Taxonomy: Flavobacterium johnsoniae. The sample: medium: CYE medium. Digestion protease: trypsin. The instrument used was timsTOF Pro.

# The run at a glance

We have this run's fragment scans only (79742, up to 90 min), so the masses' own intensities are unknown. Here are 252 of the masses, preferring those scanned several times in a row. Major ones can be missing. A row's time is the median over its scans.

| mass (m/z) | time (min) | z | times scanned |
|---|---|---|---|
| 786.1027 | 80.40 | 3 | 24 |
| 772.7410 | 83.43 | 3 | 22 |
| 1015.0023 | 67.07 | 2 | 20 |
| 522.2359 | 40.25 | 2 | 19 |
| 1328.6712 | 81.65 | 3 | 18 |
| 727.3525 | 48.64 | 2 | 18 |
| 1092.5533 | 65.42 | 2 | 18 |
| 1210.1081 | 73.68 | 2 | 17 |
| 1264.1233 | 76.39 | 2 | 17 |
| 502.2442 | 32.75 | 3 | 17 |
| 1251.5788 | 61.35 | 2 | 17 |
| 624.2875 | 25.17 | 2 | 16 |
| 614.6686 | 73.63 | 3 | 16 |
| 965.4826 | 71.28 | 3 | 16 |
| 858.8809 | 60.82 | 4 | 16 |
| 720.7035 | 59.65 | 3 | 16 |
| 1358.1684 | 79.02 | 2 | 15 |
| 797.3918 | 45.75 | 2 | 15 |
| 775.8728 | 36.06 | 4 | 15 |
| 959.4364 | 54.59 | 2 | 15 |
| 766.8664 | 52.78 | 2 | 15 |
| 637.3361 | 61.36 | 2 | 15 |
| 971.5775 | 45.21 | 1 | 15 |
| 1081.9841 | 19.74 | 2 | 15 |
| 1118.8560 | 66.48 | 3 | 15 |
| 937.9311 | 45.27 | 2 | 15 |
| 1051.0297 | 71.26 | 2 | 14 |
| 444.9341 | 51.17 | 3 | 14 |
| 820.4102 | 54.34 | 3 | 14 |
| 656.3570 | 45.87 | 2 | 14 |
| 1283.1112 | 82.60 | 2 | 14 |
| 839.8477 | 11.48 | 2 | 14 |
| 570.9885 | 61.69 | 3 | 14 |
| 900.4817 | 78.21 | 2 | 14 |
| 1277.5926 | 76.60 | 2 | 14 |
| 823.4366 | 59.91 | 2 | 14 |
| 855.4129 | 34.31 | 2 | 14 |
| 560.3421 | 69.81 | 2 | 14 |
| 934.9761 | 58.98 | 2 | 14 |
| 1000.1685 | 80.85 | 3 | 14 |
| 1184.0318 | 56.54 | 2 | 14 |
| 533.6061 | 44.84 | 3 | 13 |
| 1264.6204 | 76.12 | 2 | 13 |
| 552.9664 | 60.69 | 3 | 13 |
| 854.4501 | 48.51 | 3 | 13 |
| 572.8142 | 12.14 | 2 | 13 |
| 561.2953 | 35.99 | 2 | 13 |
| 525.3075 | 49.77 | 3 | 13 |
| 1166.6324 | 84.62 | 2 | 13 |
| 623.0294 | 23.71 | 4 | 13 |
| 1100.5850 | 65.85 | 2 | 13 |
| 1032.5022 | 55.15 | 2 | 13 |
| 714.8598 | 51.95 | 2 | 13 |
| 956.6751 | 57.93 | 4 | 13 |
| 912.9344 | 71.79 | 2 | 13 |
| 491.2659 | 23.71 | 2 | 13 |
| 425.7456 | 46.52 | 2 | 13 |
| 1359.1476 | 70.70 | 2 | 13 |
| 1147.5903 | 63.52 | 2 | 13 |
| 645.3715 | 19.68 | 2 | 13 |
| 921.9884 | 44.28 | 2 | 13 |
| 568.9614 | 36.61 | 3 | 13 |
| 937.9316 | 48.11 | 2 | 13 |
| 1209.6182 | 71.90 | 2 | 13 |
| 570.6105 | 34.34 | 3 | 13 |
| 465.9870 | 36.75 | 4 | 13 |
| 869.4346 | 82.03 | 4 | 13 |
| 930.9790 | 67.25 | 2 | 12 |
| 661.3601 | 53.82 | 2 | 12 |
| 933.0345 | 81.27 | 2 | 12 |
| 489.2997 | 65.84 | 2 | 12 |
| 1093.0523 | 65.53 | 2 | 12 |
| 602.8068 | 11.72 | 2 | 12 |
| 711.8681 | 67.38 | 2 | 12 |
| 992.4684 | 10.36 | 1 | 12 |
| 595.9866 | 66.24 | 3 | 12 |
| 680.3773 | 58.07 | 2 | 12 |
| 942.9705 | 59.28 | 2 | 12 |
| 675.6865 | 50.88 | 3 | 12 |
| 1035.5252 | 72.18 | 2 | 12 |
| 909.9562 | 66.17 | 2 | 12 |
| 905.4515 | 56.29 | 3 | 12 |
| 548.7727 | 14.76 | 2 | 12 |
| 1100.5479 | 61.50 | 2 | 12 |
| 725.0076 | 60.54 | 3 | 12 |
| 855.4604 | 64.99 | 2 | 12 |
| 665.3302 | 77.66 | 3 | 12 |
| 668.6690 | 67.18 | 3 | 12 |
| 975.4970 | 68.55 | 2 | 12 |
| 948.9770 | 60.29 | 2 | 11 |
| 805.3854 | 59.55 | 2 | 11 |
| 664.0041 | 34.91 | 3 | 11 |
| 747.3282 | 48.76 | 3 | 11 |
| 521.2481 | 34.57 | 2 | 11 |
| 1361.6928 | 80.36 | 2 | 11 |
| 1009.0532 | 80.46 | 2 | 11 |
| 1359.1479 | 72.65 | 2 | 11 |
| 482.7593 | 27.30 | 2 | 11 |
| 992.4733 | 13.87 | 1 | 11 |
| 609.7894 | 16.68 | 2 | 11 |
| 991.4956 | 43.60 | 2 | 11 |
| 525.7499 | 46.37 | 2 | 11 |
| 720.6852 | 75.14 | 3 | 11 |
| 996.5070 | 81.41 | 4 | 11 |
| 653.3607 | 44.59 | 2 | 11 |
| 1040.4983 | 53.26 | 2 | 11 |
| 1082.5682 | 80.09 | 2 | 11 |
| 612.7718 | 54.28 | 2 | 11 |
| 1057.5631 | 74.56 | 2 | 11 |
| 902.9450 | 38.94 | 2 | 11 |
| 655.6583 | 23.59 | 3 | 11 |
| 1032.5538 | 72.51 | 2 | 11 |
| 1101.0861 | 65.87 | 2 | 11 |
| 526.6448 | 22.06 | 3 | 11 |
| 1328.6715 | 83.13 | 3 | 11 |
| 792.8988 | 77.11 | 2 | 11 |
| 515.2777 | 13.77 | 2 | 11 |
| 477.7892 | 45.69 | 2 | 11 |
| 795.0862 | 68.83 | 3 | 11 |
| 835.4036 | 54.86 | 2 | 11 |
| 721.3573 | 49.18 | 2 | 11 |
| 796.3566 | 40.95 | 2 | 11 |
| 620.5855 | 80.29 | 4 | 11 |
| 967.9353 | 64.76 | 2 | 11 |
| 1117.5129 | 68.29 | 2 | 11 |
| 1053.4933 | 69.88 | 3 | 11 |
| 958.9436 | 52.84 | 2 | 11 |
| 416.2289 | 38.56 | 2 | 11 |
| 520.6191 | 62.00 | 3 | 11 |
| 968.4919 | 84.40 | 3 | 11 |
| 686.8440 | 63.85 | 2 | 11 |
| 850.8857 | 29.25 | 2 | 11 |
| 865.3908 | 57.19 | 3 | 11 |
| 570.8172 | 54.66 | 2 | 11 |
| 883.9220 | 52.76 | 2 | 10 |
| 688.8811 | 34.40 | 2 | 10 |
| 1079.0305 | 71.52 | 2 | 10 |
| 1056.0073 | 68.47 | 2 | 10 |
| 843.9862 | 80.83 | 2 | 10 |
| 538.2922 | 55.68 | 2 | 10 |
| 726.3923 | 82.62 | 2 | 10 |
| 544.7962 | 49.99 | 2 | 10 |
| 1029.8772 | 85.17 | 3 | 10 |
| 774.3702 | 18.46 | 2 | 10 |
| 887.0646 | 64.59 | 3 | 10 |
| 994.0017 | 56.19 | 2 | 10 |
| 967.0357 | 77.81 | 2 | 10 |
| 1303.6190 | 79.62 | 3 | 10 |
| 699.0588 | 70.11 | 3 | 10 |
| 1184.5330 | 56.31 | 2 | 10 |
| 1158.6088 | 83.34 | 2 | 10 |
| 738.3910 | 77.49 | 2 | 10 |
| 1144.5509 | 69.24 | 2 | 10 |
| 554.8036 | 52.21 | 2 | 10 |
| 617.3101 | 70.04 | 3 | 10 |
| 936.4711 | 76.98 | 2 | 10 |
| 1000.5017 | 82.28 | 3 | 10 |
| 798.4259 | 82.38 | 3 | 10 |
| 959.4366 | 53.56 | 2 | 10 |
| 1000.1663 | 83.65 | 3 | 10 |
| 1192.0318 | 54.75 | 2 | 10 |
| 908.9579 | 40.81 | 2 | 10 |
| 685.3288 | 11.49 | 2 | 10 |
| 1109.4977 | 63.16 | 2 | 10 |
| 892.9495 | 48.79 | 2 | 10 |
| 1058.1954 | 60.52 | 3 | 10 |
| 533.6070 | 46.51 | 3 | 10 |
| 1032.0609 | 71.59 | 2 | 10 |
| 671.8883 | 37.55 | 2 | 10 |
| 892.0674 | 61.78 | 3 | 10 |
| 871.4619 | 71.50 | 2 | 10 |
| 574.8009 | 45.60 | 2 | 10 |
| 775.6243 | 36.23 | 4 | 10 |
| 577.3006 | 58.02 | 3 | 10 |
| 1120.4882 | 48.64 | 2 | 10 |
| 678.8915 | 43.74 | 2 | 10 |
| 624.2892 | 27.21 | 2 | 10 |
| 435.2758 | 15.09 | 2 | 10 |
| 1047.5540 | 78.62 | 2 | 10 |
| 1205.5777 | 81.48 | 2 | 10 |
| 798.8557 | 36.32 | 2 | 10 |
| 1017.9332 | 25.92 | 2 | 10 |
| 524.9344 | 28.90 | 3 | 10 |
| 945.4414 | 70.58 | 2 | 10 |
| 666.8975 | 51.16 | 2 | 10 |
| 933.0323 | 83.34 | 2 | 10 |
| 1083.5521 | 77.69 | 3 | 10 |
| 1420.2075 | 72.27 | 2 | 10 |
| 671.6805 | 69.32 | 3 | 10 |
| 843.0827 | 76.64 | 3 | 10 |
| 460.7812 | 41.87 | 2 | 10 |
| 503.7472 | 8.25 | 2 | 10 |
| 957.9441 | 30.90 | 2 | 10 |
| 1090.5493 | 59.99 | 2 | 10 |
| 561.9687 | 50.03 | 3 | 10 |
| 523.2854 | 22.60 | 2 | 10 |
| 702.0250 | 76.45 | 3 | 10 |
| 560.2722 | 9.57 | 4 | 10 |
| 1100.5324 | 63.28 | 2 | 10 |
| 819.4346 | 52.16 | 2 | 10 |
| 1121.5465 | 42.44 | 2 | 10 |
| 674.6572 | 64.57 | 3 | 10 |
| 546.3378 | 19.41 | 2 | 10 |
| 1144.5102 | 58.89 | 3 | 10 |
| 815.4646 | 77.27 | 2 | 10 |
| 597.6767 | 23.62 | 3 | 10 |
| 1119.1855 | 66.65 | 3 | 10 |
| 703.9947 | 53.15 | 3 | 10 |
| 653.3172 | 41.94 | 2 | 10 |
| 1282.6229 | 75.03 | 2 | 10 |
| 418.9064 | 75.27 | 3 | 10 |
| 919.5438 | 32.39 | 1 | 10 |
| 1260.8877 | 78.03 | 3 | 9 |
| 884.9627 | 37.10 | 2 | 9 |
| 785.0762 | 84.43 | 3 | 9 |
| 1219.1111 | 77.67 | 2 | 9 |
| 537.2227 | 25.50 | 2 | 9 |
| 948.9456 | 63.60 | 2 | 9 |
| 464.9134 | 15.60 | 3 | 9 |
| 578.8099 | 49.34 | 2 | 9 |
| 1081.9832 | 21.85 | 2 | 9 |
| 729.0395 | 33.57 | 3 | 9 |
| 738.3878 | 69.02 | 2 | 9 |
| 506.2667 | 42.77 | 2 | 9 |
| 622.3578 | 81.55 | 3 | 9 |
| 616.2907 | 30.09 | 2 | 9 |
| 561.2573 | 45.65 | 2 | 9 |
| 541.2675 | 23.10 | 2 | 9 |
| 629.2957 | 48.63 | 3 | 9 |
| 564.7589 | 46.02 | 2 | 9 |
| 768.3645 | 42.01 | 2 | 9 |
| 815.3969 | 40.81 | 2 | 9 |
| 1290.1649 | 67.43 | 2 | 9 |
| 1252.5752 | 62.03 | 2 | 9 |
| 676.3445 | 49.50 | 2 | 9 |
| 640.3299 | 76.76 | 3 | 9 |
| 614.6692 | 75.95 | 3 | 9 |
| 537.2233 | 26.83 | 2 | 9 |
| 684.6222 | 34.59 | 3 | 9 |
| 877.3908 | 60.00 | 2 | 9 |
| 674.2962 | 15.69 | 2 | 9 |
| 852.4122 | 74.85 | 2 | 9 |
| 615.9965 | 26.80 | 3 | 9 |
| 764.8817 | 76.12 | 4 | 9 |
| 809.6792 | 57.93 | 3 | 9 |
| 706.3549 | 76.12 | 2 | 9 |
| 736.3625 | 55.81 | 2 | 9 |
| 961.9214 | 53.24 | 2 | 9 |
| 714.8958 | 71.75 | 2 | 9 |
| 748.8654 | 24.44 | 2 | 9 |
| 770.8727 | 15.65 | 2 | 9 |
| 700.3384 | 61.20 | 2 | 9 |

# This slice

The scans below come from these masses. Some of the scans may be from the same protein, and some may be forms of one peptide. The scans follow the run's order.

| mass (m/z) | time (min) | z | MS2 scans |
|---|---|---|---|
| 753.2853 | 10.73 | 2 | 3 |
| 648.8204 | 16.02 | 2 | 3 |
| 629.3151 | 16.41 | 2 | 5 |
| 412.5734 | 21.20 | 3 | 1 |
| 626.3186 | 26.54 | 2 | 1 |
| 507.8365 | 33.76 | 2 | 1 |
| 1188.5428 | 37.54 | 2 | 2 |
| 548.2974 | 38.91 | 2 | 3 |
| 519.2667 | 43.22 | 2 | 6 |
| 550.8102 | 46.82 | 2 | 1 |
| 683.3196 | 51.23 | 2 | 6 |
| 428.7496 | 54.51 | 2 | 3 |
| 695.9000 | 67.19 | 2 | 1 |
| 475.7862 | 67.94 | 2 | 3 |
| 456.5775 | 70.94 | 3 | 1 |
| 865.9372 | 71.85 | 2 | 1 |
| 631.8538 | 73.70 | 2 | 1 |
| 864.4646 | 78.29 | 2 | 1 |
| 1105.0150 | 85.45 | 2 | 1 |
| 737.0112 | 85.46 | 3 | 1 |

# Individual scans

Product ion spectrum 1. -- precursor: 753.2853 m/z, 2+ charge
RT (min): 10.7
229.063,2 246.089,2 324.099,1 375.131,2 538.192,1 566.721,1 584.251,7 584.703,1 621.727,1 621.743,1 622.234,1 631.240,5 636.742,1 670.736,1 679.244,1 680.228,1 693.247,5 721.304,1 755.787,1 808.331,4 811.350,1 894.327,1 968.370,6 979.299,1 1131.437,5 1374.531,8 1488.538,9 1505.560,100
Fragment ions: 584.251 = y4+ | 721.304 = y5+ | 808.331 = y6+ | 968.370 = y7+ | 1131.437 = y8+ | 1374.531 = y10+ | 246.089 = b2+ | 375.131 = b3+ | 538.192 = b4+ | 680.228 = b10++ | 621.743 = y9-H2O++ | 622.234 = y9-NH3++ | 679.244 = y10-NH3++ | 229.063 = b2-NH3+ | 1505.560 = prec+
Peptide candidates:
#1 MNEYC[Carbamidomethyl]SHC[Carbamidomethyl]NYK | 99%
Source protein: DUF983 domain-containing protein (SAMN05444388_101178, A0A1M6RKD0)

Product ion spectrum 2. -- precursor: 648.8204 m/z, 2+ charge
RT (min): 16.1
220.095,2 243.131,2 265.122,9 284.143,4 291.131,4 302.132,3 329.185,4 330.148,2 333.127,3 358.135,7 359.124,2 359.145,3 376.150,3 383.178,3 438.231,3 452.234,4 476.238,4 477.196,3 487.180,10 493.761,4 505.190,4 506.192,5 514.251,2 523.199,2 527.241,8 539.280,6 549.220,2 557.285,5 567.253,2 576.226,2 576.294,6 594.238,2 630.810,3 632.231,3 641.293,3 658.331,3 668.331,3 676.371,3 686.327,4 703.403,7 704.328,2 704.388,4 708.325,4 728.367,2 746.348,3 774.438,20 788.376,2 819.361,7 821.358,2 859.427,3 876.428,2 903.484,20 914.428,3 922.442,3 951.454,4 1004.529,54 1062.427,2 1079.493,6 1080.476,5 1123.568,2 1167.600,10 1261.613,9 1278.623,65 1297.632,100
Fragment ions: 703.403 = y6+ | 774.438 = y7+ | 903.484 = y8+ | 452.234 = y8++ | 1004.529 = y9+ | 1167.600 = y10+ | 523.199 = b4+ | 594.238 = b5+ | 1079.493 = b9+ | 329.185 = y3-H2O+ | 557.285 = y5-H2O+ | 493.761 = y9-H2O++ | 376.150 = b3-H2O+ | 505.190 = b4-H2O+ | 576.226 = b5-H2O+ | 704.328 = b6-H2O+ | 819.361 = b7-H2O+ | 567.253 = b10-NH3++ | 265.122 = a2+
Peptide candidates:
#1 EYTEAKDLEAK | 99%
Source protein: Periplasmic chaperone for outer membrane proteins Skp (SAMN05444388_108179, A0A1M5RKK8)

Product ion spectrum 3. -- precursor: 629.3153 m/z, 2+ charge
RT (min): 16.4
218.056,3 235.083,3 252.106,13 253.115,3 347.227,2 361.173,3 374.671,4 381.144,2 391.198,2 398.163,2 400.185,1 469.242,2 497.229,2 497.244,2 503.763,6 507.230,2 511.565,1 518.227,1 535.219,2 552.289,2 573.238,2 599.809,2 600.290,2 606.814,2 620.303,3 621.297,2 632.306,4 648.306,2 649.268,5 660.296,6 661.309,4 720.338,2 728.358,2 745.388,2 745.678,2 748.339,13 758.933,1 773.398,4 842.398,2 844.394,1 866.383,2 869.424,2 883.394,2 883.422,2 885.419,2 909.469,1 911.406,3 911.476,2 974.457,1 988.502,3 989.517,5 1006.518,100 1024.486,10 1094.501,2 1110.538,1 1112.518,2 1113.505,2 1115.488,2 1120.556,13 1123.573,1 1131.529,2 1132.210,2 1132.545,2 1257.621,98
Fragment ions: 347.227 = y3+ | 909.469 = y8+ | 1006.518 = y9+ | 503.763 = y9++ | 1120.556 = y10+ | 252.106 = b2+ | 535.219 = b5+ | 649.268 = b6+ | 748.339 = b7+ | 374.671 = b7++ | 911.406 = b8+ | 1024.486 = b9+ | 988.502 = y9-H2O+ | 235.083 = b2-NH3+ | 1094.501 = b10-NH3+ | 507.230 = a5+ | 720.338 = a7+ | 620.303 = prec-H2O++ | 1257.621 = prec+ | 398.163 = internal NPGE | 400.185 = internal GENV | 660.296 = internal PGENVY
Peptide candidates:
#1 HNPGENVYISK | 99%
Source protein: Large ribosomal subunit protein bL27 (rpmA, A5FJP6)

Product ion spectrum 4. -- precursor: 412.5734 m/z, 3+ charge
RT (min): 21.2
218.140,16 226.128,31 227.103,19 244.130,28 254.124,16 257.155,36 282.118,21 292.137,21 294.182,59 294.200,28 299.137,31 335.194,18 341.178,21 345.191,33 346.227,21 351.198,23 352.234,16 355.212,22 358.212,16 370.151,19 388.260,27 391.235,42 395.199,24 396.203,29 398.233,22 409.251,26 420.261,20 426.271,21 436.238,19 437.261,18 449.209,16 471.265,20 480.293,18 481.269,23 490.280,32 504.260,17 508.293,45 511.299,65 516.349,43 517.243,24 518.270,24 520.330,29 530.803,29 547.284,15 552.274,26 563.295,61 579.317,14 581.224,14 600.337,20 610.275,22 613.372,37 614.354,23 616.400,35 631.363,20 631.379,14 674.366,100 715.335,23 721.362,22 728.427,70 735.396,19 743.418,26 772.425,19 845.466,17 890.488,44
Fragment ions: 388.260 = y3+ | 516.349 = y4+ | 631.379 = y5+ | 728.427 = y6+ | 282.118 = b3+ | 395.199 = b4+ | 508.293 = b5+ | 481.269 = b9++ | 613.372 = y5-H2O+ | 614.354 = y5-NH3+ | 490.280 = b5-H2O+ | 254.124 = a3+ | 480.293 = a5+ | 341.178 = internal PDK
Peptide candidates:
#1 SGHIIPDKLQK | 99%
Source protein: Metal dependent phosphohydrolase (Fjoh_4472, A5FBE2)

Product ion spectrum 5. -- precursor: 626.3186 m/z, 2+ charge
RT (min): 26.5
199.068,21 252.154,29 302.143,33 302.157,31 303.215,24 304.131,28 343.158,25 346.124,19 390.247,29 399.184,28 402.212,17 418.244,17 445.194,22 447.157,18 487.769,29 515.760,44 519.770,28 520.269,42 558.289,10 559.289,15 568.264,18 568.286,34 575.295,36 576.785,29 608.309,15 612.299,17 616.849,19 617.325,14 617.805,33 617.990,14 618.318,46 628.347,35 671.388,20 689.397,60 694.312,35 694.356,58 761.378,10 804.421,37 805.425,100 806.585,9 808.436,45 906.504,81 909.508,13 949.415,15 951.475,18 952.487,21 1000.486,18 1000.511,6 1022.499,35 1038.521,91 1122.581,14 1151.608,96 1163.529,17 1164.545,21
Fragment ions: 303.215 = y2+ | 418.244 = y3+ | 694.356 = y5+ | 906.504 = y7+ | 1122.581 = y9+ | 346.124 = b3+ | 445.194 = b4+ | 949.415 = b8+ | 617.805 = prec-NH3++
Peptide candidates:
#1 ESEVIFEDKR | 99%
Source protein: Ribonuclease Z (rnz, A0A1M5IAA5)

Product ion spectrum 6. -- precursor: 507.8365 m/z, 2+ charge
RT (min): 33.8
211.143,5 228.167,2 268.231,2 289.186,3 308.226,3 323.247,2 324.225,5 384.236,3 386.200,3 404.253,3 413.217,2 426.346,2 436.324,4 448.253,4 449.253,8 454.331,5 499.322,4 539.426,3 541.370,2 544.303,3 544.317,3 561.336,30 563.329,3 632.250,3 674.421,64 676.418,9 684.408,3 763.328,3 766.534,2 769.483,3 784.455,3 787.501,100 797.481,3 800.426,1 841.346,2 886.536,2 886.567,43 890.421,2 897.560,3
Fragment ions: 448.253 = y4+ | 561.336 = y5+ | 674.421 = y6+ | 787.501 = y7+ | 886.567 = y8+ | 228.167 = b2+ | 454.331 = b4+ | 544.303 = y5-NH3+ | 769.483 = y7-H2O+ | 211.143 = b2-NH3+ | 323.247 = b3-H2O+ | 324.225 = b3-NH3+ | 436.324 = b4-H2O+ | 499.322 = prec-NH3++
Peptide candidates:
#1 KVIIISSVR | 99%
Source protein: Pimeloyl-ACP methyl ester carboxylesterase (SAMN05444388_10383, A0A1M7DX26)

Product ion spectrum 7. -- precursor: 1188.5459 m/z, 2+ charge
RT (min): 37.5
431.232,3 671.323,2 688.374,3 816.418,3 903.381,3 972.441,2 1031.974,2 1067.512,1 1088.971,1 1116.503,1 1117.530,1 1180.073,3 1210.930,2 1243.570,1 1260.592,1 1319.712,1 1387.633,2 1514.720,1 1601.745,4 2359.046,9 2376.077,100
Fragment ions: 431.232 = y3+ | 816.418 = y6+ | 1116.503 = y9+ | 1514.720 = y13+ | 1601.745 = y14+ | 671.323 = y5-NH3+ | 2376.077 = prec+
Peptide candidates:
#1 QDAANFQSQAQAN[Deamidated]GQQWAQQR | 70%
#2 QDAANFQSQAQANGQ[Deamidated]QWAQQR | 10%
Source protein: Periplasmic chaperone for outer membrane proteins Skp (SAMN05444388_108179, A0A1M5RKK8), if the peptide is right

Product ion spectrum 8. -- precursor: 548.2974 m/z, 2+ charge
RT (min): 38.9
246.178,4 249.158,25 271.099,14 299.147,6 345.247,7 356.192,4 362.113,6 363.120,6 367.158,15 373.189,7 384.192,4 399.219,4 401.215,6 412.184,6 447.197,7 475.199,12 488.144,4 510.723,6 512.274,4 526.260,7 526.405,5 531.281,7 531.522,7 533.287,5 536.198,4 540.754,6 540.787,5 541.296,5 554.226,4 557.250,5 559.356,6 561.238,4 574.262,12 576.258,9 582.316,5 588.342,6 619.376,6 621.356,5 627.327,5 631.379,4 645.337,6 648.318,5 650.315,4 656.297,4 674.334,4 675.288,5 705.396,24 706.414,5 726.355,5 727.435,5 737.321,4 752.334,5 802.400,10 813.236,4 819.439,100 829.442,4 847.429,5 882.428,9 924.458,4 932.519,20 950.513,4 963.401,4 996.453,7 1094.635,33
Fragment ions: 246.178 = y2+ | 345.247 = y3+ | 705.396 = y6+ | 819.439 = y7+ | 932.519 = y8+ | 802.400 = y7-NH3+ | 401.215 = y7-H2O++ | 373.189 = b3-H2O+ | 249.158 = a2+ | 362.113 = internal NSC[Carbamidomethyl]
Peptide candidates:
#1 YINSC[Carbamidomethyl]IVVK | 99%
Source protein: Pimeloyl-ACP methyl ester carboxylesterase (SAMN05444388_10383, A0A1M7DX26)

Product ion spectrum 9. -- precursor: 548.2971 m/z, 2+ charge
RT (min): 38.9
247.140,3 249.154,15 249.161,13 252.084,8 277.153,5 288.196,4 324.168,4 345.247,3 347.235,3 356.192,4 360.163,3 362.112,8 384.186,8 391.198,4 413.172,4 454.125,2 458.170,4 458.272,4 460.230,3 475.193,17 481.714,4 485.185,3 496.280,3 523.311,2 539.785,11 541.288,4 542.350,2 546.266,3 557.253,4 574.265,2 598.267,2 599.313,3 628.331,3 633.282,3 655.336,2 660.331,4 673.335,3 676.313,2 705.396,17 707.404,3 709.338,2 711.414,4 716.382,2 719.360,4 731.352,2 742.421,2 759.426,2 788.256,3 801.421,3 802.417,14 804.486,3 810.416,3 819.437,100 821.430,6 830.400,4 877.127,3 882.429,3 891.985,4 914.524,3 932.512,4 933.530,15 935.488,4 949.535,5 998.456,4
Same precursor as scan 8 and at about the same time. Shared peaks include scan 8's y3+, y6+, y7+ and y8+.
Fragment ions: 345.247 = y3+ | 705.396 = y6+ | 819.437 = y7+ | 932.512 = y8+ | 277.153 = b2+ | 391.198 = b3+ | 801.421 = y7-H2O+ | 802.417 = y7-NH3+ | 914.524 = y8-H2O+ | 249.161 = a2+ | 539.785 = prec-NH3++ | 362.112 = internal NSC[Carbamidomethyl] | 475.193 = internal INSC[Carbamidomethyl]
Peptide candidates:
#1 YINSC[Carbamidomethyl]IVVK | 99%
Source protein: Pimeloyl-ACP methyl ester carboxylesterase (SAMN05444388_10383, A0A1M7DX26)

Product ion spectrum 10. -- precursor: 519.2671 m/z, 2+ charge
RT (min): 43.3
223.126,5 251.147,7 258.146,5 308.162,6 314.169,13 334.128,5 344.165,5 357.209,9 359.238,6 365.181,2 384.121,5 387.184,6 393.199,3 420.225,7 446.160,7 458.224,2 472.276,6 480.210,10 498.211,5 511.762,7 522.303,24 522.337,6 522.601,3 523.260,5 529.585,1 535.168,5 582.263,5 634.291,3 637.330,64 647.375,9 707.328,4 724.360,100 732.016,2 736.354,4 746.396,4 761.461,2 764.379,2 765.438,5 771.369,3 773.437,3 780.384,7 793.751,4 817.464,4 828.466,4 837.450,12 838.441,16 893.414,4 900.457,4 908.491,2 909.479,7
Fragment ions: 359.238 = y3+ | 522.303 = y4+ | 637.330 = y5+ | 724.360 = y6+ | 837.450 = y7+ | 908.491 = y8+ | 314.169 = b3+ | 707.328 = y6-NH3+ | 498.211 = b5-H2O+ | 387.184 = internal ALSD
Peptide candidates:
#1 EALSDYALR | 99%
Source protein: Pimeloyl-ACP methyl ester carboxylesterase (SAMN05444388_10383, A0A1M7DX26)

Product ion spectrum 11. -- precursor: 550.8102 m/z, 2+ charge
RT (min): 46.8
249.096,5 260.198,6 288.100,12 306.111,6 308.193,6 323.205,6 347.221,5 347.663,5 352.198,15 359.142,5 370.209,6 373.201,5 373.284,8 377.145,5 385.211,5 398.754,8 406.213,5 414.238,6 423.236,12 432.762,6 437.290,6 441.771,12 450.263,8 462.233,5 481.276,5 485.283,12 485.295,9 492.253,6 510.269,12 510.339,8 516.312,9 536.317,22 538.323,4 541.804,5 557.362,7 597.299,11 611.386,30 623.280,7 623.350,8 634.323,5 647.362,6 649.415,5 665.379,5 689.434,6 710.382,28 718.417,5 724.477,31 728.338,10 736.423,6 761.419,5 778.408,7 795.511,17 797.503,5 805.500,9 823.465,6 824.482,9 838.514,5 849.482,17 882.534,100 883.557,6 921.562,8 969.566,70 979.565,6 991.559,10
Fragment ions: 260.198 = y2+ | 373.284 = y3+ | 510.339 = y4+ | 611.386 = y5+ | 724.477 = y6+ | 795.511 = y7+ | 882.534 = y8+ | 441.771 = y8++ | 969.566 = y9+ | 485.295 = y9++ | 306.111 = b3+ | 377.145 = b4+ | 728.338 = b7+ | 432.762 = y8-H2O++ | 288.100 = b3-H2O+ | 359.142 = b4-H2O+ | 541.804 = prec-H2O++ | 352.198 = internal LTH | 423.236 = internal ALTH
Peptide candidates:
#1 MSSALTHILK | 99%
Source protein: DUF983 domain-containing protein (SAMN05444388_101178, A0A1M6RKD0)

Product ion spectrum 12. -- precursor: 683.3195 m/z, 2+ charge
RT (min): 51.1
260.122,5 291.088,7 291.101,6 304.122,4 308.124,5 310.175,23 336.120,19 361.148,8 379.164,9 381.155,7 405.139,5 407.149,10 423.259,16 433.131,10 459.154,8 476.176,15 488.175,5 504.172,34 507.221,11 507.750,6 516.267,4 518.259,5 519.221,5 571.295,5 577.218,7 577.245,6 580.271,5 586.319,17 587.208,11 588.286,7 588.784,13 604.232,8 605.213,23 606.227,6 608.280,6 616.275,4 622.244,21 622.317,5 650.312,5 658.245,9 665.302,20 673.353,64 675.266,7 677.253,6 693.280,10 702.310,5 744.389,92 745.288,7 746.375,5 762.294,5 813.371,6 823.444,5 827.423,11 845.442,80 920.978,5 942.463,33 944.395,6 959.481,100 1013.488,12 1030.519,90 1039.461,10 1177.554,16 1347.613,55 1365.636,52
Fragment ions: no assignments
Peptide candidates: not identified

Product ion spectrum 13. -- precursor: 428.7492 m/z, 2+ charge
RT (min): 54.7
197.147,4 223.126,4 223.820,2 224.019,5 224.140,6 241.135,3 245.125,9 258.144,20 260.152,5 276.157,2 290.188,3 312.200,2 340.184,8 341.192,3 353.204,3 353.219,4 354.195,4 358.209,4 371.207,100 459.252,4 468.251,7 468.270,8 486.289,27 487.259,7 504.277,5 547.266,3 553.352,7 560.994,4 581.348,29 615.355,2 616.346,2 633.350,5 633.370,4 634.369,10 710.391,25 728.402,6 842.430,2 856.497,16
Fragment ions: 728.402 = y6+ | 371.207 = b3+ | 710.391 = b6+ | 856.497 = prec+ | 468.251 = internal QPEI
Peptide candidates:
#1 KNQPEIK | 70%
#2 KNQPIEK | 20%
Source protein: Probable membrane transporter protein (BKM63_00395, A0A1J7BYI7), if the peptide is right

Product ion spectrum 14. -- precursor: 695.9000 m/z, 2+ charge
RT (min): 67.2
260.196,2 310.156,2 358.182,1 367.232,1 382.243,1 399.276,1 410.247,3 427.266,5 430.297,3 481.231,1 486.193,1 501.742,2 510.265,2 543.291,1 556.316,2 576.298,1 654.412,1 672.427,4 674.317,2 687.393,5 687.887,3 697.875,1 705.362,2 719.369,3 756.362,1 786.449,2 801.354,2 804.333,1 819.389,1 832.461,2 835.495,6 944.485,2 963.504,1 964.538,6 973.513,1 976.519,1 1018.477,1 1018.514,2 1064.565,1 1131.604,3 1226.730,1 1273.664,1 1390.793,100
Fragment ions: 260.196 = y2+ | 430.297 = y4+ | 672.427 = y6+ | 835.495 = y7+ | 964.538 = y8+ | 427.266 = b4+ | 556.316 = b5+ | 719.369 = b6+ | 832.461 = b7+ | 1018.514 = b9+ | 1131.604 = b10+ | 654.412 = y6-H2O+ | 410.247 = b4-NH3+ | 944.485 = b8-NH3+ | 687.393 = prec-NH3++ | 1390.793 = prec+
Peptide candidates:
#1 KANIEYLEGLIK | 99%
Source protein: Metal dependent phosphohydrolase (Fjoh_4472, A5FBE2)

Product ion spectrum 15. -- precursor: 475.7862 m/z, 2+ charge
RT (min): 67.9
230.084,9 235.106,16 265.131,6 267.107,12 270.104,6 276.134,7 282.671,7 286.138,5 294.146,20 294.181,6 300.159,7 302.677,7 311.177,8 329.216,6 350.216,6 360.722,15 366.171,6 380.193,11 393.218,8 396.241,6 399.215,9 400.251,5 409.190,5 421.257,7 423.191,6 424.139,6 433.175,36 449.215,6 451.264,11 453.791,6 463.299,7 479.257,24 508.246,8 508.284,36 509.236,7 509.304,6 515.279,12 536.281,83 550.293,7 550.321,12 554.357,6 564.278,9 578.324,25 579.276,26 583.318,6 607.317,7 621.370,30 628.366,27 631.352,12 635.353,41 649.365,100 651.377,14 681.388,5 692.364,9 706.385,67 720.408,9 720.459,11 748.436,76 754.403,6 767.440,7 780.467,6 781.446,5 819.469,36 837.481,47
Fragment ions: no assignments
Peptide candidates: no peptide assigned

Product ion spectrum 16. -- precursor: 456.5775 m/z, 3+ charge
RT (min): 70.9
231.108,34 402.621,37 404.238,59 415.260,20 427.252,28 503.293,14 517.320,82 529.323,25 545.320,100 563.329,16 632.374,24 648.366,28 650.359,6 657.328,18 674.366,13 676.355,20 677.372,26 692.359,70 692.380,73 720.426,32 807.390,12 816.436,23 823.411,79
Fragment ions: 563.329 = y4+ | 692.380 = y5+ | 823.411 = y6+ | 545.320 = b5+ | 676.355 = b6+ | 674.366 = y5-H2O+ | 517.320 = a5+ | 648.366 = a6+
Peptide candidates:
#1 RGAFIMEQFLR | 90%
Source protein: Metal dependent phosphohydrolase (Fjoh_4472, A5FBE2)

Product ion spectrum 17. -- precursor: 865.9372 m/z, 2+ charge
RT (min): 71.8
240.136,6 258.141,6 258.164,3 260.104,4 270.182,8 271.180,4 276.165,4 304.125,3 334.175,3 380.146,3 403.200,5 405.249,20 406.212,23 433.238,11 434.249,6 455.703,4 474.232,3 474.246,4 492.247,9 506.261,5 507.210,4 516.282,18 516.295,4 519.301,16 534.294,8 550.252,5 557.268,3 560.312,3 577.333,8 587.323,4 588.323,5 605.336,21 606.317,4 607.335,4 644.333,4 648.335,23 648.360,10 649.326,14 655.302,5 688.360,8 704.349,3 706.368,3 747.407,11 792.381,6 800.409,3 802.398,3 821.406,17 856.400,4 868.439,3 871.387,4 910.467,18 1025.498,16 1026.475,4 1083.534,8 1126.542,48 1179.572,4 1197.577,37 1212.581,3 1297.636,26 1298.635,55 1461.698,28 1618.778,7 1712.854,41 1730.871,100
Fragment ions: 406.212 = y3+ | 519.301 = y4+ | 648.335 = y5+ | 747.407 = y6+ | 910.467 = y7+ | 1025.498 = y8+ | 1126.542 = y9+ | 1197.577 = y10+ | 1298.635 = y11+ | 1461.698 = y12+ | 270.182 = b3+ | 433.238 = b4+ | 534.294 = b5+ | 605.336 = b6+ | 706.368 = b7+ | 821.406 = b8+ | 1083.534 = b10+ | 1212.581 = b11+ | 258.141 = y2-NH3+ | 1179.572 = y10-H2O+ | 516.282 = b5-H2O+ | 587.323 = b6-H2O+ | 688.360 = b7-H2O+ | 405.249 = a4+ | 577.333 = a6+ | 1730.871 = prec+ | 260.104 = internal MQ | 380.146 = internal TDY | 507.210 = internal DYVE
Peptide candidates:
#1 IGVYTATDYVEIMQK | 99%
Source protein: Acyl-[acyl-carrier-protein] desaturase (SAMN05444388_108145, A0A1M6PN58)

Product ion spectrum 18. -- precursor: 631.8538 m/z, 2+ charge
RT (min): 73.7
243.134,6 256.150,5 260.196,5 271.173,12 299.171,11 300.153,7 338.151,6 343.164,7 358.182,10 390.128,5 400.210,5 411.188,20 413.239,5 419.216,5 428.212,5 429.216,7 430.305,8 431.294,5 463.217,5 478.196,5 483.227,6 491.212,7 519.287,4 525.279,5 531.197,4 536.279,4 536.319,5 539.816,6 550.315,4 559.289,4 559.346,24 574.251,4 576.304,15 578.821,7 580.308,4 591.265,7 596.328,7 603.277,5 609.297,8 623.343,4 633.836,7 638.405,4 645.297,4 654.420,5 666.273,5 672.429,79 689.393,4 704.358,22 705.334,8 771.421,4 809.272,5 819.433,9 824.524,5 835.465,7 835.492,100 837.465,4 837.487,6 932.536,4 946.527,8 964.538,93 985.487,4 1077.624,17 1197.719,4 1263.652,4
Compared with scan 14, this peptide measures about 128.09 Da lighter. The peaks in common include that scan's y2+, y4+, y6+, y7+ and y8+. Shifted by that mass: scan 14's b4+ to 299.171 (b3+ here), b5+ to 428.212 (b4+ here), b7+ to 704.358 (b6+ here).
Fragment ions: 260.196 = y2+ | 430.305 = y4+ | 559.346 = y5+ | 672.429 = y6+ | 835.492 = y7+ | 964.538 = y8+ | 1077.624 = y9+ | 596.328 = y10++ | 299.171 = b3+ | 428.212 = b4+ | 704.358 = b6+ | 654.420 = y6-H2O+ | 946.527 = y8-H2O+ | 411.188 = b4-NH3+ | 574.251 = b5-NH3+ | 985.487 = b9-H2O+ | 271.173 = a3+ | 623.343 = prec-NH3++ | 243.134 = internal IE | 300.153 = internal LEG | 413.239 = internal LEGL | 463.217 = internal YLEG
Peptide candidates:
#1 ANIEYLEGLIK | 99%
Source protein: Metal dependent phosphohydrolase (Fjoh_4472, A5FBE2)

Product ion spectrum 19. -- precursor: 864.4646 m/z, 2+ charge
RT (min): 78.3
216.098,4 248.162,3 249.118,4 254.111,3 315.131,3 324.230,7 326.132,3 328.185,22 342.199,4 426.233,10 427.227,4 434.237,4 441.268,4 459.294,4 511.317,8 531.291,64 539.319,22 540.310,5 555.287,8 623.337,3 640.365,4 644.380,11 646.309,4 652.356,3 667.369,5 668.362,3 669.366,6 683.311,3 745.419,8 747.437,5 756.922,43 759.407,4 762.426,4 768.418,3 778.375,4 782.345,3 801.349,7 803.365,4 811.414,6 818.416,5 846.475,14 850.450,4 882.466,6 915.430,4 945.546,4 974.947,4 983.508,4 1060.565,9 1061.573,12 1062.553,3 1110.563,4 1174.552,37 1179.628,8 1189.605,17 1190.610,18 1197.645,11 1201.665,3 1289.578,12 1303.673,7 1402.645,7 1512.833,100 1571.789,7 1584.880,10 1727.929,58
Fragment ions: 248.162 = y2+ | 434.237 = y3+ | 531.291 = y4+ | 644.380 = y5+ | 745.419 = y6+ | 846.475 = y7+ | 945.546 = y8+ | 1060.565 = y9+ | 1189.605 = y10+ | 1512.833 = y13+ | 756.922 = y13++ | 216.098 = b3+ | 426.233 = b5+ | 539.319 = b6+ | 668.362 = b7+ | 882.466 = b9+ | 983.508 = b10+ | 1197.645 = b12+ | 1179.628 = b12-H2O+ | 640.365 = a7+ | 1727.929 = prec+ | 324.230 = internal PLI | 667.369 = internal PLIEDV | 1061.573 = y9+ iso1 | 1190.610 = y10+ iso1
Peptide candidates:
#1 SGAPLIEDVTTLPWTK | 99%
Source protein: Hypothetical lipoprotein (Fjoh_0561, A5FMH4)
Another precursor seems to contribute: DVILDPYLGM[Oxidation]FSTSR [z=2] - 328.185 = b3+ | 441.268 = b4+ | 1174.552 = y10+ | 1289.578 = y11+

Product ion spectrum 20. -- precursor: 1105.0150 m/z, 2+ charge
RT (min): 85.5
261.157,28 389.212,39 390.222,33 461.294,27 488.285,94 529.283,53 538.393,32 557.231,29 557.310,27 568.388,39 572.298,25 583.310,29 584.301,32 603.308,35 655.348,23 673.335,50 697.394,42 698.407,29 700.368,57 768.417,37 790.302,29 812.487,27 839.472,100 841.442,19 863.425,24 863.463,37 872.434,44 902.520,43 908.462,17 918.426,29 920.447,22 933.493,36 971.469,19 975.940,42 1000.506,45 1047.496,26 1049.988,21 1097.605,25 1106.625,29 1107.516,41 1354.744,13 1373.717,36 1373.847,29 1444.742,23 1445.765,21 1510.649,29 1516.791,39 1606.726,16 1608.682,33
Fragment ions: 918.426 = y7+ | 1606.726 = y13+ | 261.157 = b2+ | 389.212 = b3+ | 488.285 = b4+ | 603.308 = b5+ | 700.368 = b6+ | 1047.496 = b9+
Peptide candidates:
#1 IFQVDPSEMMLAFQYMMK | 90%
Source protein: Acyl-[acyl-carrier-protein] desaturase (SAMN05444388_108145, A0A1M6PN58)

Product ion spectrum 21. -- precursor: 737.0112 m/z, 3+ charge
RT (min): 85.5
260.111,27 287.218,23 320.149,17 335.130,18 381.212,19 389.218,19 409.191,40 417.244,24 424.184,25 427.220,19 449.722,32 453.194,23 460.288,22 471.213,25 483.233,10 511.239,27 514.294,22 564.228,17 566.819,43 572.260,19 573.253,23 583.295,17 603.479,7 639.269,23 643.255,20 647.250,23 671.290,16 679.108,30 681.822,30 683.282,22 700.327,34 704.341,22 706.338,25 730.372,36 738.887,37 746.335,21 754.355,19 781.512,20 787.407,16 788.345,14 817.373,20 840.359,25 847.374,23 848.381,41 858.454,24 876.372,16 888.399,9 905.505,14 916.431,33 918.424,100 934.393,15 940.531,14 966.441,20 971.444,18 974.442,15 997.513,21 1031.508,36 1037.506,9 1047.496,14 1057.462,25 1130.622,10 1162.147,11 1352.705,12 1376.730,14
The same neutral mass as scan 20, at another charge and at about the same time. Recurring here: scan 20's b3+, b9+ and y7+.
Fragment ions: 409.191 = y3+ | 572.260 = y4+ | 700.327 = y5+ | 847.374 = y6+ | 918.424 = y7+ | 1031.508 = y8+ | 389.218 = b3+ | 787.407 = b7+ | 916.431 = b8+ | 1047.496 = b9+ | 683.282 = y5-NH3+ | 573.253 = y9-NH3++ | 746.335 = y12-H2O++ | 966.441 = y16-NH3++
Peptide candidates:
#1 IFQVDPSEMMLAFQYMMK | 99%
Source protein: Acyl-[acyl-carrier-protein] desaturase (SAMN05444388_108145, A0A1M6PN58)

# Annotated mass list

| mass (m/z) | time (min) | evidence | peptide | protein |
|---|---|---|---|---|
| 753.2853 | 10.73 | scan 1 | MNEYC[Carbamidomethyl]SHC[Carbamidomethyl]NYK | DUF983 domain-containing protein (A0A1M6RKD0) |
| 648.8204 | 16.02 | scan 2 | EYTEAKDLEAK | Periplasmic chaperone for outer membrane proteins Skp (A0A1M5RKK8) |
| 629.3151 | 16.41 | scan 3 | HNPGENVYISK | rpmA |
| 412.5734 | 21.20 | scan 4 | SGHIIPDKLQK | Metal dependent phosphohydrolase (A5FBE2) |
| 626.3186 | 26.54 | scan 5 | ESEVIFEDKR | rnz |
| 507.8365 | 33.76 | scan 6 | KVIIISSVR | Pimeloyl-ACP methyl ester carboxylesterase (A0A1M7DX26) |
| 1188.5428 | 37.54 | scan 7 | QDAANFQSQAQAN[Deamidated]GQQWAQQR (uncertain) | Periplasmic chaperone for outer membrane proteins Skp (A0A1M5RKK8), if the peptide is right |
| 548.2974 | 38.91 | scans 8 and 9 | YINSC[Carbamidomethyl]IVVK | Pimeloyl-ACP methyl ester carboxylesterase (A0A1M7DX26) |
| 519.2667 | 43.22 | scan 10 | EALSDYALR | Pimeloyl-ACP methyl ester carboxylesterase (A0A1M7DX26) |
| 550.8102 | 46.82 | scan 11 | MSSALTHILK | DUF983 domain-containing protein (A0A1M6RKD0) |
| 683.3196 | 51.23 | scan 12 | unknown | - |
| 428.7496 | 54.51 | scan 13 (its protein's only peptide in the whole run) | KNQPEIK (uncertain) | Probable membrane transporter protein (A0A1J7BYI7), if the peptide is right (rests on one peptide) |
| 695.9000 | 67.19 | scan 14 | KANIEYLEGLIK | Metal dependent phosphohydrolase (A5FBE2) |
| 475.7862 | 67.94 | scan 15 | unknown | - |
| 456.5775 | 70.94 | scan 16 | RGAFIMEQFLR | Metal dependent phosphohydrolase (A5FBE2) |
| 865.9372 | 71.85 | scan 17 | IGVYTATDYVEIMQK | Acyl-[acyl-carrier-protein] desaturase (A0A1M6PN58) |
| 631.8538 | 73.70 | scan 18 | ANIEYLEGLIK | Metal dependent phosphohydrolase (A5FBE2) |
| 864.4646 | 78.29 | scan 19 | SGAPLIEDVTTLPWTK | Hypothetical lipoprotein (A5FMH4) |
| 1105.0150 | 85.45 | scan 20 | IFQVDPSEMMLAFQYMMK | Acyl-[acyl-carrier-protein] desaturase (A0A1M6PN58) |
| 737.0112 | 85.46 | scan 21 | IFQVDPSEMMLAFQYMMK | Acyl-[acyl-carrier-protein] desaturase (A0A1M6PN58) |

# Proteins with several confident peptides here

- Scans 1 and 11: 2 peptides of DUF983 domain-containing protein (SAMN05444388_101178, A0A1M6RKD0). These scans cover residues 1-10 and 36-46 of its 120 residues.
- Scans 4, 14, 16 and 18: 4 peptides of Metal dependent phosphohydrolase (Fjoh_4472, A5FBE2). These scans cover residues 82-92, 153-163 and 187-198 of its 200 residues.
- Scans 6, 8, 9 and 10: 3 peptides of Pimeloyl-ACP methyl ester carboxylesterase (SAMN05444388_10383, A0A1M7DX26). These scans cover residues 43-51, 84-92 and 186-194 of its 219 residues.
- Scans 17, 20 and 21: 2 peptides of Acyl-[acyl-carrier-protein] desaturase (SAMN05444388_108145, A0A1M6PN58). These scans cover residues 213-230 and 261-275 of its 330 residues.